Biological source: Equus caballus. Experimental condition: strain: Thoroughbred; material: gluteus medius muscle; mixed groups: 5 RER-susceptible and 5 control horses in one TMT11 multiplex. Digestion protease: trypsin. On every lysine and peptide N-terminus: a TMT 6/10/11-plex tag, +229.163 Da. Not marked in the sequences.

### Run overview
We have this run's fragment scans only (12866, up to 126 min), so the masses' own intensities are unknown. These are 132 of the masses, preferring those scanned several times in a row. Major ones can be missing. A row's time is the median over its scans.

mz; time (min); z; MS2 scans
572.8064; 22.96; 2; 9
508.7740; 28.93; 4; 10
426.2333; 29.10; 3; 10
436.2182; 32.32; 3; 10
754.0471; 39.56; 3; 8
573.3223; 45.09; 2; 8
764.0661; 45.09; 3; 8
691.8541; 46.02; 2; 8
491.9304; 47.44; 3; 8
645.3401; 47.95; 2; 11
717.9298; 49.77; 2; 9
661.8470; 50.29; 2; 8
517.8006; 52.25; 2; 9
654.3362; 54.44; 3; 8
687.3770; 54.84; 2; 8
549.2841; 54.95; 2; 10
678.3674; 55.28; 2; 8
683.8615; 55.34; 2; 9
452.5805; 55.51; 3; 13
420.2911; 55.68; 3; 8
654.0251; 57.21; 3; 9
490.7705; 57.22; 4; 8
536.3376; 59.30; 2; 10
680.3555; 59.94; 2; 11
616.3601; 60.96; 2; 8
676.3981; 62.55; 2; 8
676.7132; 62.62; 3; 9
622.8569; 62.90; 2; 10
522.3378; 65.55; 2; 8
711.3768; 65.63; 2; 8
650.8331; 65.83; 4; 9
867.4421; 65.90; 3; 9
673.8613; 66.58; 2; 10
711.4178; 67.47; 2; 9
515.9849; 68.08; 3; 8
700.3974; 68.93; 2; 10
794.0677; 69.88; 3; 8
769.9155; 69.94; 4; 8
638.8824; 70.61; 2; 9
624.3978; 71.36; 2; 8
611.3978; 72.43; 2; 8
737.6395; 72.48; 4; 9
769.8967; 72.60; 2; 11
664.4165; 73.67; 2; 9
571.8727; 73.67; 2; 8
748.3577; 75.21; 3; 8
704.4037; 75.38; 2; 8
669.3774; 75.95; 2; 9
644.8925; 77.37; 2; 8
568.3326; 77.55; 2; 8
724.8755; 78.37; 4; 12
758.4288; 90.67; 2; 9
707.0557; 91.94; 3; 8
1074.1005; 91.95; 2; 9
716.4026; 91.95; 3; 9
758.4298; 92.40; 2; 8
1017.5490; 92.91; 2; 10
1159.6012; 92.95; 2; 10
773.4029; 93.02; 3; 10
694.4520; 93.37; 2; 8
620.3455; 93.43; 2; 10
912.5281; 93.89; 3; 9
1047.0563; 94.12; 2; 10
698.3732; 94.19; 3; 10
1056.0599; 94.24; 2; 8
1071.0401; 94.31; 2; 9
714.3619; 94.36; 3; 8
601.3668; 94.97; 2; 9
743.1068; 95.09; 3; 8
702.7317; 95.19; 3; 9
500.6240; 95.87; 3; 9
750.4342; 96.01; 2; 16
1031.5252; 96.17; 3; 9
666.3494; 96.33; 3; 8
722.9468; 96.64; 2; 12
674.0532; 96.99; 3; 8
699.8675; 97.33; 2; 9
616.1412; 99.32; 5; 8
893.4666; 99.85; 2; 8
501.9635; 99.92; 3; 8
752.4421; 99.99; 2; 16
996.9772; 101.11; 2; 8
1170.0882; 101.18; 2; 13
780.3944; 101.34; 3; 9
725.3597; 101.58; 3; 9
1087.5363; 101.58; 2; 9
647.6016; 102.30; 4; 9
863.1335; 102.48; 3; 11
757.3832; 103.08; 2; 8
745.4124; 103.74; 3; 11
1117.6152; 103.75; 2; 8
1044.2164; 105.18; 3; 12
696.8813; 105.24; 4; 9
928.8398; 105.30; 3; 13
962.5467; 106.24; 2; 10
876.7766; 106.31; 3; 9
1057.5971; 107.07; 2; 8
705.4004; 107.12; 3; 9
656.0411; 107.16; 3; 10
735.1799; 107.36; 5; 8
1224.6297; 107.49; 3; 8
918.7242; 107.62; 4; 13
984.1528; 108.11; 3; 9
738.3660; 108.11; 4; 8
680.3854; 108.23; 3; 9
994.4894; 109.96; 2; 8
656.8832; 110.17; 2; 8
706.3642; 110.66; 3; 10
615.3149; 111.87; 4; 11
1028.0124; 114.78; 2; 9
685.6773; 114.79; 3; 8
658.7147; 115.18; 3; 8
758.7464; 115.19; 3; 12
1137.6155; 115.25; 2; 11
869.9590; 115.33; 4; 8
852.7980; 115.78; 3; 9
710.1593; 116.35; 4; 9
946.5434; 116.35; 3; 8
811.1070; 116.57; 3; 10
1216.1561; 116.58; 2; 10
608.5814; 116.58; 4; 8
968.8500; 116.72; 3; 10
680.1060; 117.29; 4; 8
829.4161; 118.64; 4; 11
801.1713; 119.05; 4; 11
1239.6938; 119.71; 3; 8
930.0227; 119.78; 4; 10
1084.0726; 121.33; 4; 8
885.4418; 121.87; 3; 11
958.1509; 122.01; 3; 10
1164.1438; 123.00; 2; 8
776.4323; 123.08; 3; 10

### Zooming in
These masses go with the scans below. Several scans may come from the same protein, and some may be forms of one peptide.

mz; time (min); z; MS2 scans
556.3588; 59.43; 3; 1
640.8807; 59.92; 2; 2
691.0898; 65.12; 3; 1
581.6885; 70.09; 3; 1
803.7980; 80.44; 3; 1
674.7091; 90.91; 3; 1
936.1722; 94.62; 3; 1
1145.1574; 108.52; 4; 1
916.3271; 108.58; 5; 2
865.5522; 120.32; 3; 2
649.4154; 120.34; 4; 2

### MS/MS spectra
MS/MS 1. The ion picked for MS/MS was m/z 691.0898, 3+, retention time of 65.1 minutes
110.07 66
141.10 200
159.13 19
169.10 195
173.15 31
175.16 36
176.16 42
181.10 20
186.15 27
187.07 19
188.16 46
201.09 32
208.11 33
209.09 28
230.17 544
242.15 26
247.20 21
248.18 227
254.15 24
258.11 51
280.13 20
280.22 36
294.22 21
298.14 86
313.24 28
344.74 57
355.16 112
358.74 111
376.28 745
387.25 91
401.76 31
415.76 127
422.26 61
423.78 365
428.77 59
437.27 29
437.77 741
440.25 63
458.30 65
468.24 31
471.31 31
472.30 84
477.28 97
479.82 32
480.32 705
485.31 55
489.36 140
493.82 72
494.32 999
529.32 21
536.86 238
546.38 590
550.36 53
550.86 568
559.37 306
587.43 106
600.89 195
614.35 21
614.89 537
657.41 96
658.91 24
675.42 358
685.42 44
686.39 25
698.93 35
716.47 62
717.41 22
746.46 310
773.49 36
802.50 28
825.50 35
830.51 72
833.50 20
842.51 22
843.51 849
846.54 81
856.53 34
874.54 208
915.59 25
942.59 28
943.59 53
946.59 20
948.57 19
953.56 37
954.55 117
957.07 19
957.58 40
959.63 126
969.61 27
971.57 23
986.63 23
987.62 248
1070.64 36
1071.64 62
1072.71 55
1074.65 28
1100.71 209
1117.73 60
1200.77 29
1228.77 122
Potential peptides:
1) KEGTLLQPAEGIK [confident]
Source protein: Titin (TTN, A0A5F5PKC5)
Ions assigned:
- 141.10: int(PA-CO)
- 169.10: int(PA)
- 187.07: int(EG)
- 201.09: int(AE)
- 230.17: tag ion
- 242.15: int(LQ)
- 258.11: int(AEG)
- 280.13: int(PAE-H2O)
- 294.22: b1++
- 298.14: int(PAE)
- 355.16: int(PAEG)
- 358.74: b2++
- 376.28: y1
- 387.25: b3++
- 422.26: y6++
- 428.77: b4-H2O++
- 437.77: b4++
- 468.24: int(PAEGI)
- 477.28: y7-H2O++
- 485.31: b5-H2O++
- 489.36: y2
- 494.32: b5++
- 546.38: y3
- 550.86: b6++
- 587.43: b1
- 614.89: b7++
- 657.41: y4-H2O
- 675.42: y4
- 685.42: prec-NH3+++
- 698.93: b9++
- 716.47: b2
- 746.46: y5
- 773.49: b3
- 825.50: y6-H2O
- 843.51: y6
- 846.54: a4
- 856.53: b4-H2O
- 874.54: b4
- 953.56: y7-H2O
- 954.55: y7-NH3
- 959.63: a5
- 969.61: b5-H2O
- 971.57: y7
- 987.62: b5
- 1072.71: a6
- 1100.71: b6
- 1200.77: a7
- 1228.77: b7

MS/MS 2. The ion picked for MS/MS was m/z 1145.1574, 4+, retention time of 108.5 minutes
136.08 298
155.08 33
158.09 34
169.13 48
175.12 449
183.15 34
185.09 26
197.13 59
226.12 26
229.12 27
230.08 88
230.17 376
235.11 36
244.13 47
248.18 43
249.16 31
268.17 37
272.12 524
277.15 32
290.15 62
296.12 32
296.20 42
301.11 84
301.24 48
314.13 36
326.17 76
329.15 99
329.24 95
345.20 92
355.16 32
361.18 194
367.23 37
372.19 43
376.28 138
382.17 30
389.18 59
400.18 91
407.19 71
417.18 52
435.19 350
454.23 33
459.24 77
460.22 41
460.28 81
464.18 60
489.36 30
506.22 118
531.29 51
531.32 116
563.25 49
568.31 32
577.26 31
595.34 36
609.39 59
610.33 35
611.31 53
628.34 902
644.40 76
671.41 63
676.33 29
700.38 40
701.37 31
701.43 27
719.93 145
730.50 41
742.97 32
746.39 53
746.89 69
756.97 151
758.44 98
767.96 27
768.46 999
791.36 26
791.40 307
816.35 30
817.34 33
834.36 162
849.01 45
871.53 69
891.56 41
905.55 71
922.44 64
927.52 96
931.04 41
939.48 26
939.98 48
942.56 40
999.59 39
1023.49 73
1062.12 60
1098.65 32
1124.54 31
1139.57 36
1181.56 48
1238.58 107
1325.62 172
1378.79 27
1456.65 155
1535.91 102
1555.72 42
Potential peptides:
1) VMAINLAGVGKPSLPSEPVVALDPIDPPGKPEVINVTR [confident]
Source protein: Titin (TTN, A0A5F5PKC5)
Ions assigned:
- 158.09: y1-NH3
- 175.12: y1
- 230.17: tag ion
- 296.12: int(PSE-H2O)
- 296.20: int(PVV)
- 301.24: a1
- 314.13: int(PSE)
- 326.17: int(EPV)
- 329.24: b1
- 367.23: int(PVVA)
- 460.28: b2
- 531.32: b3
- 595.34: int(PVVALD)
- 609.39: int(PPGK)
- 644.40: b4
- 671.41: y10++
- 701.43: y6
- 719.93: y11++
- 756.97: b11++
- 758.44: b5
- 768.46: y12++
- 849.01: b13++
- 871.53: b6
- 905.55: b14++
- 927.52: y8
- 931.04: y15++
- 942.56: b7
- 999.59: b8
- 1062.12: b17++
- 1098.65: b9
- 1535.91: y12

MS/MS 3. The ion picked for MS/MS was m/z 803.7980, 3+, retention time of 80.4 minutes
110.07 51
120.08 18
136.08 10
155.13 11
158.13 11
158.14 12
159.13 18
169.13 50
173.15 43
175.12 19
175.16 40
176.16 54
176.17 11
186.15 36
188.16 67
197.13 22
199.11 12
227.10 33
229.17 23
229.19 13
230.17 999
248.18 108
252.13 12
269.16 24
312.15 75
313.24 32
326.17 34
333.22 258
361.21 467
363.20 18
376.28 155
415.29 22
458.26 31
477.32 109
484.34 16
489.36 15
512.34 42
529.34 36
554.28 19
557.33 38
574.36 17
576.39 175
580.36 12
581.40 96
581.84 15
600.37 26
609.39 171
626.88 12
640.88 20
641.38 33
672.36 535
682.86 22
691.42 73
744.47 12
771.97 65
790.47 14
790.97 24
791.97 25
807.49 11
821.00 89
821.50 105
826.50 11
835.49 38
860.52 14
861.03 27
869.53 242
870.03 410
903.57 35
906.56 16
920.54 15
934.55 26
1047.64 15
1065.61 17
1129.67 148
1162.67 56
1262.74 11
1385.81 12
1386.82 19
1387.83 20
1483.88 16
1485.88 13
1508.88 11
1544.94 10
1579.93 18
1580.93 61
Potential peptides:
1) MPVDPPGKPEVIDVTK [confident]
Source protein: Titin (TTN, A0A5F5PKC5)
Ions assigned:
- 169.13: int(PV-CO)
- 197.13: int(PV)
- 199.11: int(PE-CO)
- 227.10: int(PE)
- 230.17: tag ion
- 252.13: int(PPG)
- 312.15: int(PVD)
- 326.17: int(PEV)
- 333.22: a1
- 361.21: b1
- 376.28: y1
- 415.29: int(GK)
- 458.26: b2
- 477.32: y2
- 512.34: int(PGK)
- 529.34: a3
- 554.28: int(PEVID)
- 557.33: b3
- 576.39: y3
- 609.39: int(PPGK)
- 640.88: b8++
- 641.38: int(GKPE)
- 672.36: b4
- 691.42: y4
- 821.00: y11++
- 821.50: y11++ M+1
- 835.49: int(PPGKPE)
- 860.52: y12-H2O++
- 861.03: y12-H2O++ M+1
- 869.53: y12++
- 870.03: y12++ M+1
- 903.57: y6
- 1129.67: y8
- 1262.74: b8-H2O

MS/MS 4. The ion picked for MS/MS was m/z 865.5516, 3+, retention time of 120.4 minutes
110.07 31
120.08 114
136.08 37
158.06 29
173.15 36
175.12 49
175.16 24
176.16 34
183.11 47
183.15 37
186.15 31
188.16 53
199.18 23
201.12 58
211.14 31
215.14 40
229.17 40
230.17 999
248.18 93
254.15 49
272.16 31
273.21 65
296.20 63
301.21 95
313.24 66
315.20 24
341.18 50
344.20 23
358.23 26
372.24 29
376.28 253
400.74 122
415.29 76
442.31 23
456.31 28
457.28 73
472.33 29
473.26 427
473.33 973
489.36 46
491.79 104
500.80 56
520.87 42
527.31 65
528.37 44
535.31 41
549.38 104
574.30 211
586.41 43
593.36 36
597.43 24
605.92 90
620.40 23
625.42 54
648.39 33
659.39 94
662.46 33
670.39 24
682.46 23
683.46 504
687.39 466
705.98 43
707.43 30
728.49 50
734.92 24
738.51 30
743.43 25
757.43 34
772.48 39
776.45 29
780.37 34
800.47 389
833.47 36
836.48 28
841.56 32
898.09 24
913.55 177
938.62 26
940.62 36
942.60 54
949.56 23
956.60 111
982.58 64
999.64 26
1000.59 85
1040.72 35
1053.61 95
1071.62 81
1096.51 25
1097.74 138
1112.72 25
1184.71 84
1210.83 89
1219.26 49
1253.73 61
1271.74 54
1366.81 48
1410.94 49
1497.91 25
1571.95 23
Potential peptides:
1) AGDTIILSAISILGKPLPK [confident]
Source protein: Titin (TTN, A0A5F5PKC5)
Ions assigned:
- 183.11: int(LS-H2O)
- 183.15: int(PL-CO)
- 201.12: int(LS)
- 211.14: int(PL)
- 215.14: int(TI)
- 230.17: tag ion
- 254.15: int(LSA-H2O)
- 272.16: int(LSA)
- 273.21: a1
- 301.21: b1
- 358.23: b2
- 376.28: y1
- 415.29: int(GK)
- 473.26: b3
- 473.33: y2
- 520.87: y5++
- 528.37: int(LGK)
- 549.38: y6++
- 574.30: b4
- 586.41: y3
- 605.92: y7++
- 625.42: int(LGKP)
- 659.39: a5
- 662.46: y8++
- 683.46: y4
- 687.39: b5
- 705.98: y9++
- 772.48: a6
- 800.47: b6
- 841.56: y12++
- 898.09: y13++
- 913.55: b7
- 956.60: b15++
- 982.58: b8-H2O
- 1000.59: b8
- 1040.72: y5
- 1053.61: b9-H2O
- 1071.62: b9
- 1097.74: y6
- 1184.71: b10
- 1210.83: y7
- 1253.73: b11-H2O
- 1271.74: b11
- 1366.81: b12-H2O
- 1410.94: y9
- 1497.91: b13

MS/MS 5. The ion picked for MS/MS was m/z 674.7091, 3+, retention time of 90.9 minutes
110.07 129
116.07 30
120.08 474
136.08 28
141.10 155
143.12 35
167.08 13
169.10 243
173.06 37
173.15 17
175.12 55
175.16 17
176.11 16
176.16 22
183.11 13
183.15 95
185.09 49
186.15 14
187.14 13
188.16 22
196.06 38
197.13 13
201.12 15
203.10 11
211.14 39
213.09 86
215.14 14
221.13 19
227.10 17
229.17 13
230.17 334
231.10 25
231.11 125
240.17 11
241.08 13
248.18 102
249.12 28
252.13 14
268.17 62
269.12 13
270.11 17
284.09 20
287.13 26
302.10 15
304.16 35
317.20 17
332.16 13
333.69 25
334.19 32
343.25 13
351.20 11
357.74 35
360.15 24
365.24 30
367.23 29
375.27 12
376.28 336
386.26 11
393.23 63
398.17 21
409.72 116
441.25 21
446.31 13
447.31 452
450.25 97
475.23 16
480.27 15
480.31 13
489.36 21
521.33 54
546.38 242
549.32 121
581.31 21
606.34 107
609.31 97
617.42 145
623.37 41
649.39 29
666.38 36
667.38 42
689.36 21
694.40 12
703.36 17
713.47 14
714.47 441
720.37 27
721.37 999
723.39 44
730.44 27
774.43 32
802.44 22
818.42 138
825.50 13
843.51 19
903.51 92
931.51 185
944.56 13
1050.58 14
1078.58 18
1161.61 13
Potential peptides:
1) YGVGDPIFTEPAVAK [confident]
Source protein: Titin (TTN, A0A5F5PKC5)
Ions assigned:
- 120.08: imm. F
- 136.08: imm. Y
- 141.10: int(PA-CO)
- 169.10: int(PA)
- 173.06: int(GD)
- 183.15: int(PI-CO)
- 185.09: int(DP-CO)
- 203.10: int(TE-CO)
- 211.14: int(PI)
- 213.09: int(DP)
- 221.13: int(FT-CO)
- 227.10: int(EP)
- 230.17: tag ion
- 231.10: int(TE)
- 231.11: int(FT-H2O)
- 249.12: int(FT)
- 268.17: int(PAV)
- 270.11: int(GDP)
- 357.74: y5++
- 365.24: a1
- 376.28: y1
- 393.23: b1
- 447.31: y2
- 450.25: b2
- 521.33: a3
- 546.38: y3
- 549.32: b3
- 606.34: b4
- 617.42: y4
- 703.36: b5-H2O
- 714.47: y5
- 721.37: b5
- 818.42: b6
- 825.50: y6-H2O
- 843.51: y6
- 903.51: a7
- 931.51: b7
- 944.56: y7
- 1050.58: a8
- 1078.58: b8
- 1161.61: b9-H2O

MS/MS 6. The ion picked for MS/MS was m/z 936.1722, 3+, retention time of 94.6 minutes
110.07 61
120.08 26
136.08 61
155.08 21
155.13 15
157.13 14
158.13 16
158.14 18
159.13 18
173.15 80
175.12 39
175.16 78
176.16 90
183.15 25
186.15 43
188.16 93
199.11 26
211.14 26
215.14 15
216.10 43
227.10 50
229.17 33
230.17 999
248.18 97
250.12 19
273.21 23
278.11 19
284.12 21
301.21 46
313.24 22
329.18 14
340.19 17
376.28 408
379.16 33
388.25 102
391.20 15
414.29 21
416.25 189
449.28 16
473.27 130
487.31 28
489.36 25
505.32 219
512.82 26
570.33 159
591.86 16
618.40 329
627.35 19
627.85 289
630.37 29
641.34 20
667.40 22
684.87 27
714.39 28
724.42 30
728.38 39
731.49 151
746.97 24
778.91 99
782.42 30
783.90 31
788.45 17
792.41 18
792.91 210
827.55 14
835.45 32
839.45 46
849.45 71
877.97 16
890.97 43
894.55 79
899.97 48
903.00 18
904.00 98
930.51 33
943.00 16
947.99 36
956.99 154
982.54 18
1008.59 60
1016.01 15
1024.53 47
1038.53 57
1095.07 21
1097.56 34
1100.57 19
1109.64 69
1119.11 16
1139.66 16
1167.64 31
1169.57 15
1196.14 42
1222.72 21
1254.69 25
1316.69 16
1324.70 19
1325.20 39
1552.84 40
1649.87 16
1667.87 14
Potential peptides:
1) WGPPKDDGGSEITNYILEK [confident]
Source protein: Titin (TTN, A0A5F5PKC5)
Ions assigned:
- 136.08: imm. Y
- 155.08: int(GP)
- 215.14: int(IT)
- 216.10: int(TN)
- 230.17: tag ion
- 250.12: int(NY-CO)
- 278.11: int(NY)
- 329.18: int(ITN)
- 376.28: y1
- 379.16: int(TNY)
- 388.25: a1
- 391.20: int(NYI)
- 416.25: b1
- 473.27: b2
- 487.31: y2-H2O
- 505.32: y2
- 512.82: b5++
- 618.40: y3
- 627.85: b7++
- 667.40: int(PPKD)
- 684.87: b9++
- 728.38: b10++
- 731.49: y4
- 782.42: int(PPKDD)
- 783.90: b11-H2O++
- 792.91: b11++
- 839.45: int(PPKDDG)
- 849.45: b12++
- 890.97: b13-H2O++
- 894.55: y5
- 899.97: b13++
- 930.51: prec-NH3+++
- 947.99: b14-H2O++
- 956.99: b14++
- 1008.59: y6
- 1038.53: b15++
- 1095.07: b16++
- 1109.64: y7
- 1119.11: y16++
- 1139.66: b6
- 1167.64: y17++
- 1196.14: y18++
- 1222.72: y8
- 1254.69: b7
- 1552.84: y12
- 1667.87: y13

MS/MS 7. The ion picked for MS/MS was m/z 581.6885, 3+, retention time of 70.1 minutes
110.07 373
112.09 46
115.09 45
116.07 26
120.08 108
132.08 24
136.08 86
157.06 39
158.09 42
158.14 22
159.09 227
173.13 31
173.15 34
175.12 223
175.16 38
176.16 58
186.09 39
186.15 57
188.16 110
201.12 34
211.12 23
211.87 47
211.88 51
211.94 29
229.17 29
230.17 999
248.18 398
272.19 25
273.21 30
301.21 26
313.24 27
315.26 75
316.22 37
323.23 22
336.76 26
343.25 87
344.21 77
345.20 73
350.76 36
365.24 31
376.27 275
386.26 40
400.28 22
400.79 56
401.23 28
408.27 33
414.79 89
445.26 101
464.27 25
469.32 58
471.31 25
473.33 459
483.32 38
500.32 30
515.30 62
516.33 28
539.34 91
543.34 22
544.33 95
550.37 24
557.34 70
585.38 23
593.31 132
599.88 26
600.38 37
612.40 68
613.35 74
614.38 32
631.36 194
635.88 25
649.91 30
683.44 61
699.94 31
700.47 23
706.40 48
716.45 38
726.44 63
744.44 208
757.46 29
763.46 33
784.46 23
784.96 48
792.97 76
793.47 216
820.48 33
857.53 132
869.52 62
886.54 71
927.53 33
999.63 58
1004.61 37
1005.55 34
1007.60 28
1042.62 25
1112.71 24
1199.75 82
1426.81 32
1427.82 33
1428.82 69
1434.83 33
Potential peptides:
1) NTVSLIWARPK [confident]
Source protein: Titin (TTN, A0A5F5PKC5)
Ions assigned:
- 112.09: imm. R-NH3
- 159.09: imm. W
- 230.17: tag ion
- 316.22: a1
- 344.21: b1
- 376.27: y1
- 445.26: b2
- 473.33: y2
- 500.32: y6++
- 516.33: a3
- 544.33: b3
- 600.38: y8++
- 612.40: y3-NH3
- 613.35: b4-H2O
- 631.36: b4
- 635.88: b9++
- 649.91: y9++
- 683.44: y4-NH3
- 700.47: y4
- 716.45: a5
- 726.44: b5-H2O
- 744.44: b5
- 857.53: b6
- 869.52: y5-NH3
- 886.54: y5
- 999.63: y6
- 1112.71: y7
- 1199.75: y8

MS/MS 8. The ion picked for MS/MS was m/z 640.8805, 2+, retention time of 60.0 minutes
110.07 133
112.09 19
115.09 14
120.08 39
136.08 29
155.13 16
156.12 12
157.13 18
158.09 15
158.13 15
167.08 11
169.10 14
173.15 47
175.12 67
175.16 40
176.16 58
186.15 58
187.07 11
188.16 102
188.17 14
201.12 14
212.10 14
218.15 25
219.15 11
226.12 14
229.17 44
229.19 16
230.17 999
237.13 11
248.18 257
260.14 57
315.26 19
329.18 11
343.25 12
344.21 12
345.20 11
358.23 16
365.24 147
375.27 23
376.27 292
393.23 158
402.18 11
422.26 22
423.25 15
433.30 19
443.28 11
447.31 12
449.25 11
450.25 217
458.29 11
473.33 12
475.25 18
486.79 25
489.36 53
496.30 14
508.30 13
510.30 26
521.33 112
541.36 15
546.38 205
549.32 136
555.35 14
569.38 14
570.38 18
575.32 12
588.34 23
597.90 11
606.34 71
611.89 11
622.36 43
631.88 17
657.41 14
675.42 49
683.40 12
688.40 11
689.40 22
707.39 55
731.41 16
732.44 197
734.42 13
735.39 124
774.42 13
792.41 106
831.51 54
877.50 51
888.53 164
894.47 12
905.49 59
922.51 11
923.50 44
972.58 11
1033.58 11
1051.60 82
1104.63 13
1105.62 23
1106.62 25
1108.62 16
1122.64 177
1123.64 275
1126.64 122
Potential peptides:
1) YGVGEGLK [confident]
Source protein: Titin (TTN, A0A5F5PKC5)
Ions assigned:
- 136.08: imm. Y
- 230.17: tag ion
- 365.24: a1
- 376.27: y1
- 393.23: b1
- 422.26: a2
- 450.25: b2
- 489.36: y2
- 521.33: a3
- 546.38: y3
- 549.32: b3
- 588.34: b4-H2O
- 606.34: b4
- 631.88: prec-H2O++
- 657.41: y4-H2O
- 675.42: y4
- 707.39: a5
- 732.44: y5
- 735.39: b5
- 792.41: b6
- 831.51: y6
- 877.50: a7
- 888.53: y7
- 905.49: b7

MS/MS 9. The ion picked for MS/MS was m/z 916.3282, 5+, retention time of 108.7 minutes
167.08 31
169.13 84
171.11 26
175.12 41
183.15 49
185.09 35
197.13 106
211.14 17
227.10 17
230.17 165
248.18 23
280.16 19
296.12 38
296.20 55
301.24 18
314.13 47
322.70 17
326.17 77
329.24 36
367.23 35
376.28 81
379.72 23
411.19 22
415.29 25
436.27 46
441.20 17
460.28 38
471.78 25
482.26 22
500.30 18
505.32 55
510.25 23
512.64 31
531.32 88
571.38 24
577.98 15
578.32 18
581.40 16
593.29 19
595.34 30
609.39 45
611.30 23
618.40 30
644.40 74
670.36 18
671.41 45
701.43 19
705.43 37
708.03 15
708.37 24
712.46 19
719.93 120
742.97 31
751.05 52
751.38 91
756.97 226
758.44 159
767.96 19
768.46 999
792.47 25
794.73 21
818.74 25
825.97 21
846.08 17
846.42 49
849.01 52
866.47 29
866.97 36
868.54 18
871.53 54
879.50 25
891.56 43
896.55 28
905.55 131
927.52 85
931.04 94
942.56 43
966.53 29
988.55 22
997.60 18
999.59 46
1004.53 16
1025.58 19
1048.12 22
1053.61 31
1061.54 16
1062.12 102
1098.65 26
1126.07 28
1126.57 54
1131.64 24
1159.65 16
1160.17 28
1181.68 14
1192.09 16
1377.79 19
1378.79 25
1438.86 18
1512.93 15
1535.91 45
Same neutral mass as scan 2, at another charge and at about the same time. Recurring here: that scan's y1, y6, y8, y10++, y11++, y12, y12++ and y15++.
Potential peptides:
1) VMAINLAGVGKPSLPSEPVVALDPIDPPGKPEVINVTR [confident]
Source protein: Titin (TTN, A0A5F5PKC5)
Ions assigned:
- 167.08: int(PS-H2O)
- 169.13: int(PV-CO)
- 171.11: int(VA)
- 175.12: y1
- 183.15: int(LP-CO)
- 185.09: int(PS)
- 197.13: int(PV)
- 211.14: int(LP)
- 227.10: int(EP)
- 230.17: tag ion
- 296.12: int(PSE-H2O)
- 296.20: int(PVV)
- 301.24: a1
- 314.13: int(PSE)
- 326.17: int(EPV)
- 329.24: b1
- 367.23: int(PVVA)
- 411.19: int(PSEP)
- 415.29: int(GK)
- 441.20: int(DPID)
- 460.28: b2
- 482.26: int(PSLPS)
- 510.25: int(PSEPV)
- 512.64: y12+++
- 531.32: b3
- 571.38: int(GVGK)
- 595.34: int(PVVALD)
- 609.39: int(PPGK)
- 611.30: int(PSLPSE)
- 644.40: b4
- 671.41: y10++
- 701.43: y6
- 719.93: y11++
- 756.97: b11++
- 758.44: b5
- 768.46: y12++
- 825.97: y13++
- 849.01: b13++
- 871.53: b6
- 896.55: b14-H2O++
- 905.55: b14++
- 927.52: y8
- 931.04: y15++
- 942.56: b7
- 988.55: y16++
- 997.60: b16++
- 999.59: b8
- 1053.61: b17-NH3++
- 1062.12: b17++
- 1098.65: b9
- 1160.17: b19++
- 1438.86: y11
- 1512.93: b11
- 1535.91: y12

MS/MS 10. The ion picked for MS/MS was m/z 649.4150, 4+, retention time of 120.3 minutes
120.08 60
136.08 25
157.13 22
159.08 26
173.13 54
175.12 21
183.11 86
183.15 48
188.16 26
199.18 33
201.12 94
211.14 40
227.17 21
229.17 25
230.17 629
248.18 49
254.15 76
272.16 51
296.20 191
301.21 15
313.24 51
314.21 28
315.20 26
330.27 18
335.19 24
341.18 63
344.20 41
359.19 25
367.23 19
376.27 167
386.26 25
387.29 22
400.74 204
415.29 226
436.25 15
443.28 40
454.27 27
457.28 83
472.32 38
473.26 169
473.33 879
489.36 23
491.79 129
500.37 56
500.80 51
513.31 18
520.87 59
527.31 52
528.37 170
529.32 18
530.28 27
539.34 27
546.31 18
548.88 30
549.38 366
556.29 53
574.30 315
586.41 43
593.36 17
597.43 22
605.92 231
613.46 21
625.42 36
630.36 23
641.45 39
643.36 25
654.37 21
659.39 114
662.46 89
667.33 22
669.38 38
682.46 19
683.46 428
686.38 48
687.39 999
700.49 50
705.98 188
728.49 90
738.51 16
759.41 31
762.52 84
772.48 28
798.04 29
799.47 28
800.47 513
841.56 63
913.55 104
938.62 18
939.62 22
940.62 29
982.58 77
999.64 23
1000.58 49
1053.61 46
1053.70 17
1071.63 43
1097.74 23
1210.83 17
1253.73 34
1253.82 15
The same neutral mass as scan 4, in a different charge state and at about the same time. Recurring here: scan 4's y5++, y6, y6++, y7, y7++, y8++, y9++ and y12++.
Potential peptides:
1) AGDTIILSAISILGKPLPK [confident]
Source protein: Titin (TTN, A0A5F5PKC5)
Ions assigned:
- 159.08: int(SA)
- 173.13: int(LS-CO)
- 183.11: int(LS-H2O)
- 183.15: int(PL-CO)
- 199.18: int(II-CO)
- 201.12: int(LS)
- 211.14: int(PL)
- 227.17: int(II)
- 230.17: tag ion
- 254.15: int(LSA-H2O)
- 272.16: int(LSA)
- 296.20: int(ILS-H2O)
- 301.21: b1
- 314.21: int(ILS)
- 359.19: int(SAIS)
- 376.27: y1
- 387.29: int(GK-CO)
- 415.29: int(GK)
- 473.26: b3
- 473.33: y2
- 520.87: y5++
- 528.37: int(LGK)
- 546.31: a4
- 549.38: y6++
- 556.29: b4-H2O
- 574.30: b4
- 586.41: y3
- 605.92: y7++
- 625.42: int(LGKP)
- 641.45: int(ILGK)
- 659.39: a5
- 662.46: y8++
- 669.38: b5-H2O
- 683.46: y4
- 687.39: b5
- 705.98: y9++
- 762.52: y10++
- 772.48: a6
- 798.04: y11++
- 800.47: b6
- 841.56: y12++
- 913.55: b7
- 982.58: b8-H2O
- 1000.58: b8
- 1053.61: b9-H2O
- 1071.63: b9
- 1097.74: y6
- 1210.83: y7
- 1253.73: b11-H2O

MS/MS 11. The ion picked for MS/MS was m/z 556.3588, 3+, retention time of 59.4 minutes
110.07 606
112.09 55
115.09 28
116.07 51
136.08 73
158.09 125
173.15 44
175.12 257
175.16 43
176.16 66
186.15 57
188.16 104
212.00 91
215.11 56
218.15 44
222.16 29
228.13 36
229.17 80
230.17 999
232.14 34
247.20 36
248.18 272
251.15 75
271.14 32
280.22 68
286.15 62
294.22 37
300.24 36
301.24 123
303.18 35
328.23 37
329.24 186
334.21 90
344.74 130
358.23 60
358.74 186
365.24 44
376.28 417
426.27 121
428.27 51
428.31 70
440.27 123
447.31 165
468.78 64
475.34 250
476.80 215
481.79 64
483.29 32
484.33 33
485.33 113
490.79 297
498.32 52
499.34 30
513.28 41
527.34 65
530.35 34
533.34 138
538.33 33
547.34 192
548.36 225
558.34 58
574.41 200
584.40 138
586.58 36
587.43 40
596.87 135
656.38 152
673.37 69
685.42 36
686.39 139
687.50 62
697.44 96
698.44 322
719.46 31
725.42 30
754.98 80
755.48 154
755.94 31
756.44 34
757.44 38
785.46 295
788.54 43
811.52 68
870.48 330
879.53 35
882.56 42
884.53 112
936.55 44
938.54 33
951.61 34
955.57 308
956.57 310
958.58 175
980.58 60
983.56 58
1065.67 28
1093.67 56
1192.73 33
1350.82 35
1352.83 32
Potential peptides:
1) KEYTIVVK [confident]
Source protein: Titin (TTN, A0A5F5PKC5)
Ions assigned:
- 136.08: imm. Y
- 230.17: tag ion
- 294.22: b1++
- 358.74: b2++
- 376.28: y1
- 440.27: b3++
- 475.34: y2
- 481.79: b4-H2O++
- 490.79: b4++
- 538.33: b5-H2O++
- 547.34: b5++
- 574.41: y3
- 587.43: b1
- 596.87: b6++
- 687.50: y4
- 788.54: y5
- 879.53: b3
- 951.61: y6
- 980.58: b4
- 1065.67: a5
- 1093.67: b5
- 1192.73: b6
Probably mixed in: VVGVNIAGR (2+), giving y1 175.12, y2 232.14, y3 303.18, b2 428.31, b3 485.33, b4 584.40, y7 686.39, b5 698.44, y8 785.46, b6 811.52, b7 882.56

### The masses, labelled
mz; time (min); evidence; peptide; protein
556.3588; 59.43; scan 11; KEYTIVVK; TTN
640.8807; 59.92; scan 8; YGVGEGLK; TTN
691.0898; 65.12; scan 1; KEGTLLQPAEGIK; TTN
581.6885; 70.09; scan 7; NTVSLIWARPK; TTN
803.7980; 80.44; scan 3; MPVDPPGKPEVIDVTK; TTN
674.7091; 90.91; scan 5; YGVGDPIFTEPAVAK; TTN
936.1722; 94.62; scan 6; WGPPKDDGGSEITNYILEK; TTN
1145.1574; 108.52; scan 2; VMAINLAGVGKPSLPSEPVVALDPIDPPGKPEVINVTR; TTN
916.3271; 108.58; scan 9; VMAINLAGVGKPSLPSEPVVALDPIDPPGKPEVINVTR; TTN
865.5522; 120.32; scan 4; AGDTIILSAISILGKPLPK; TTN
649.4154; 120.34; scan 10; AGDTIILSAISILGKPLPK; TTN

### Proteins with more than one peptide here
- Scans 1, 2, 3, 4, 5, 6, 7, 8, 9, 10 and 11: 9 peptides of Titin (TTN, A0A5F5PKC5). These scans cover residues 20078-20104, 20221-20233, 20358-20372, 20665-20672, 20987-21005, 21046-21053, 21140-21177 and 21282-21300 of its 34359 residues.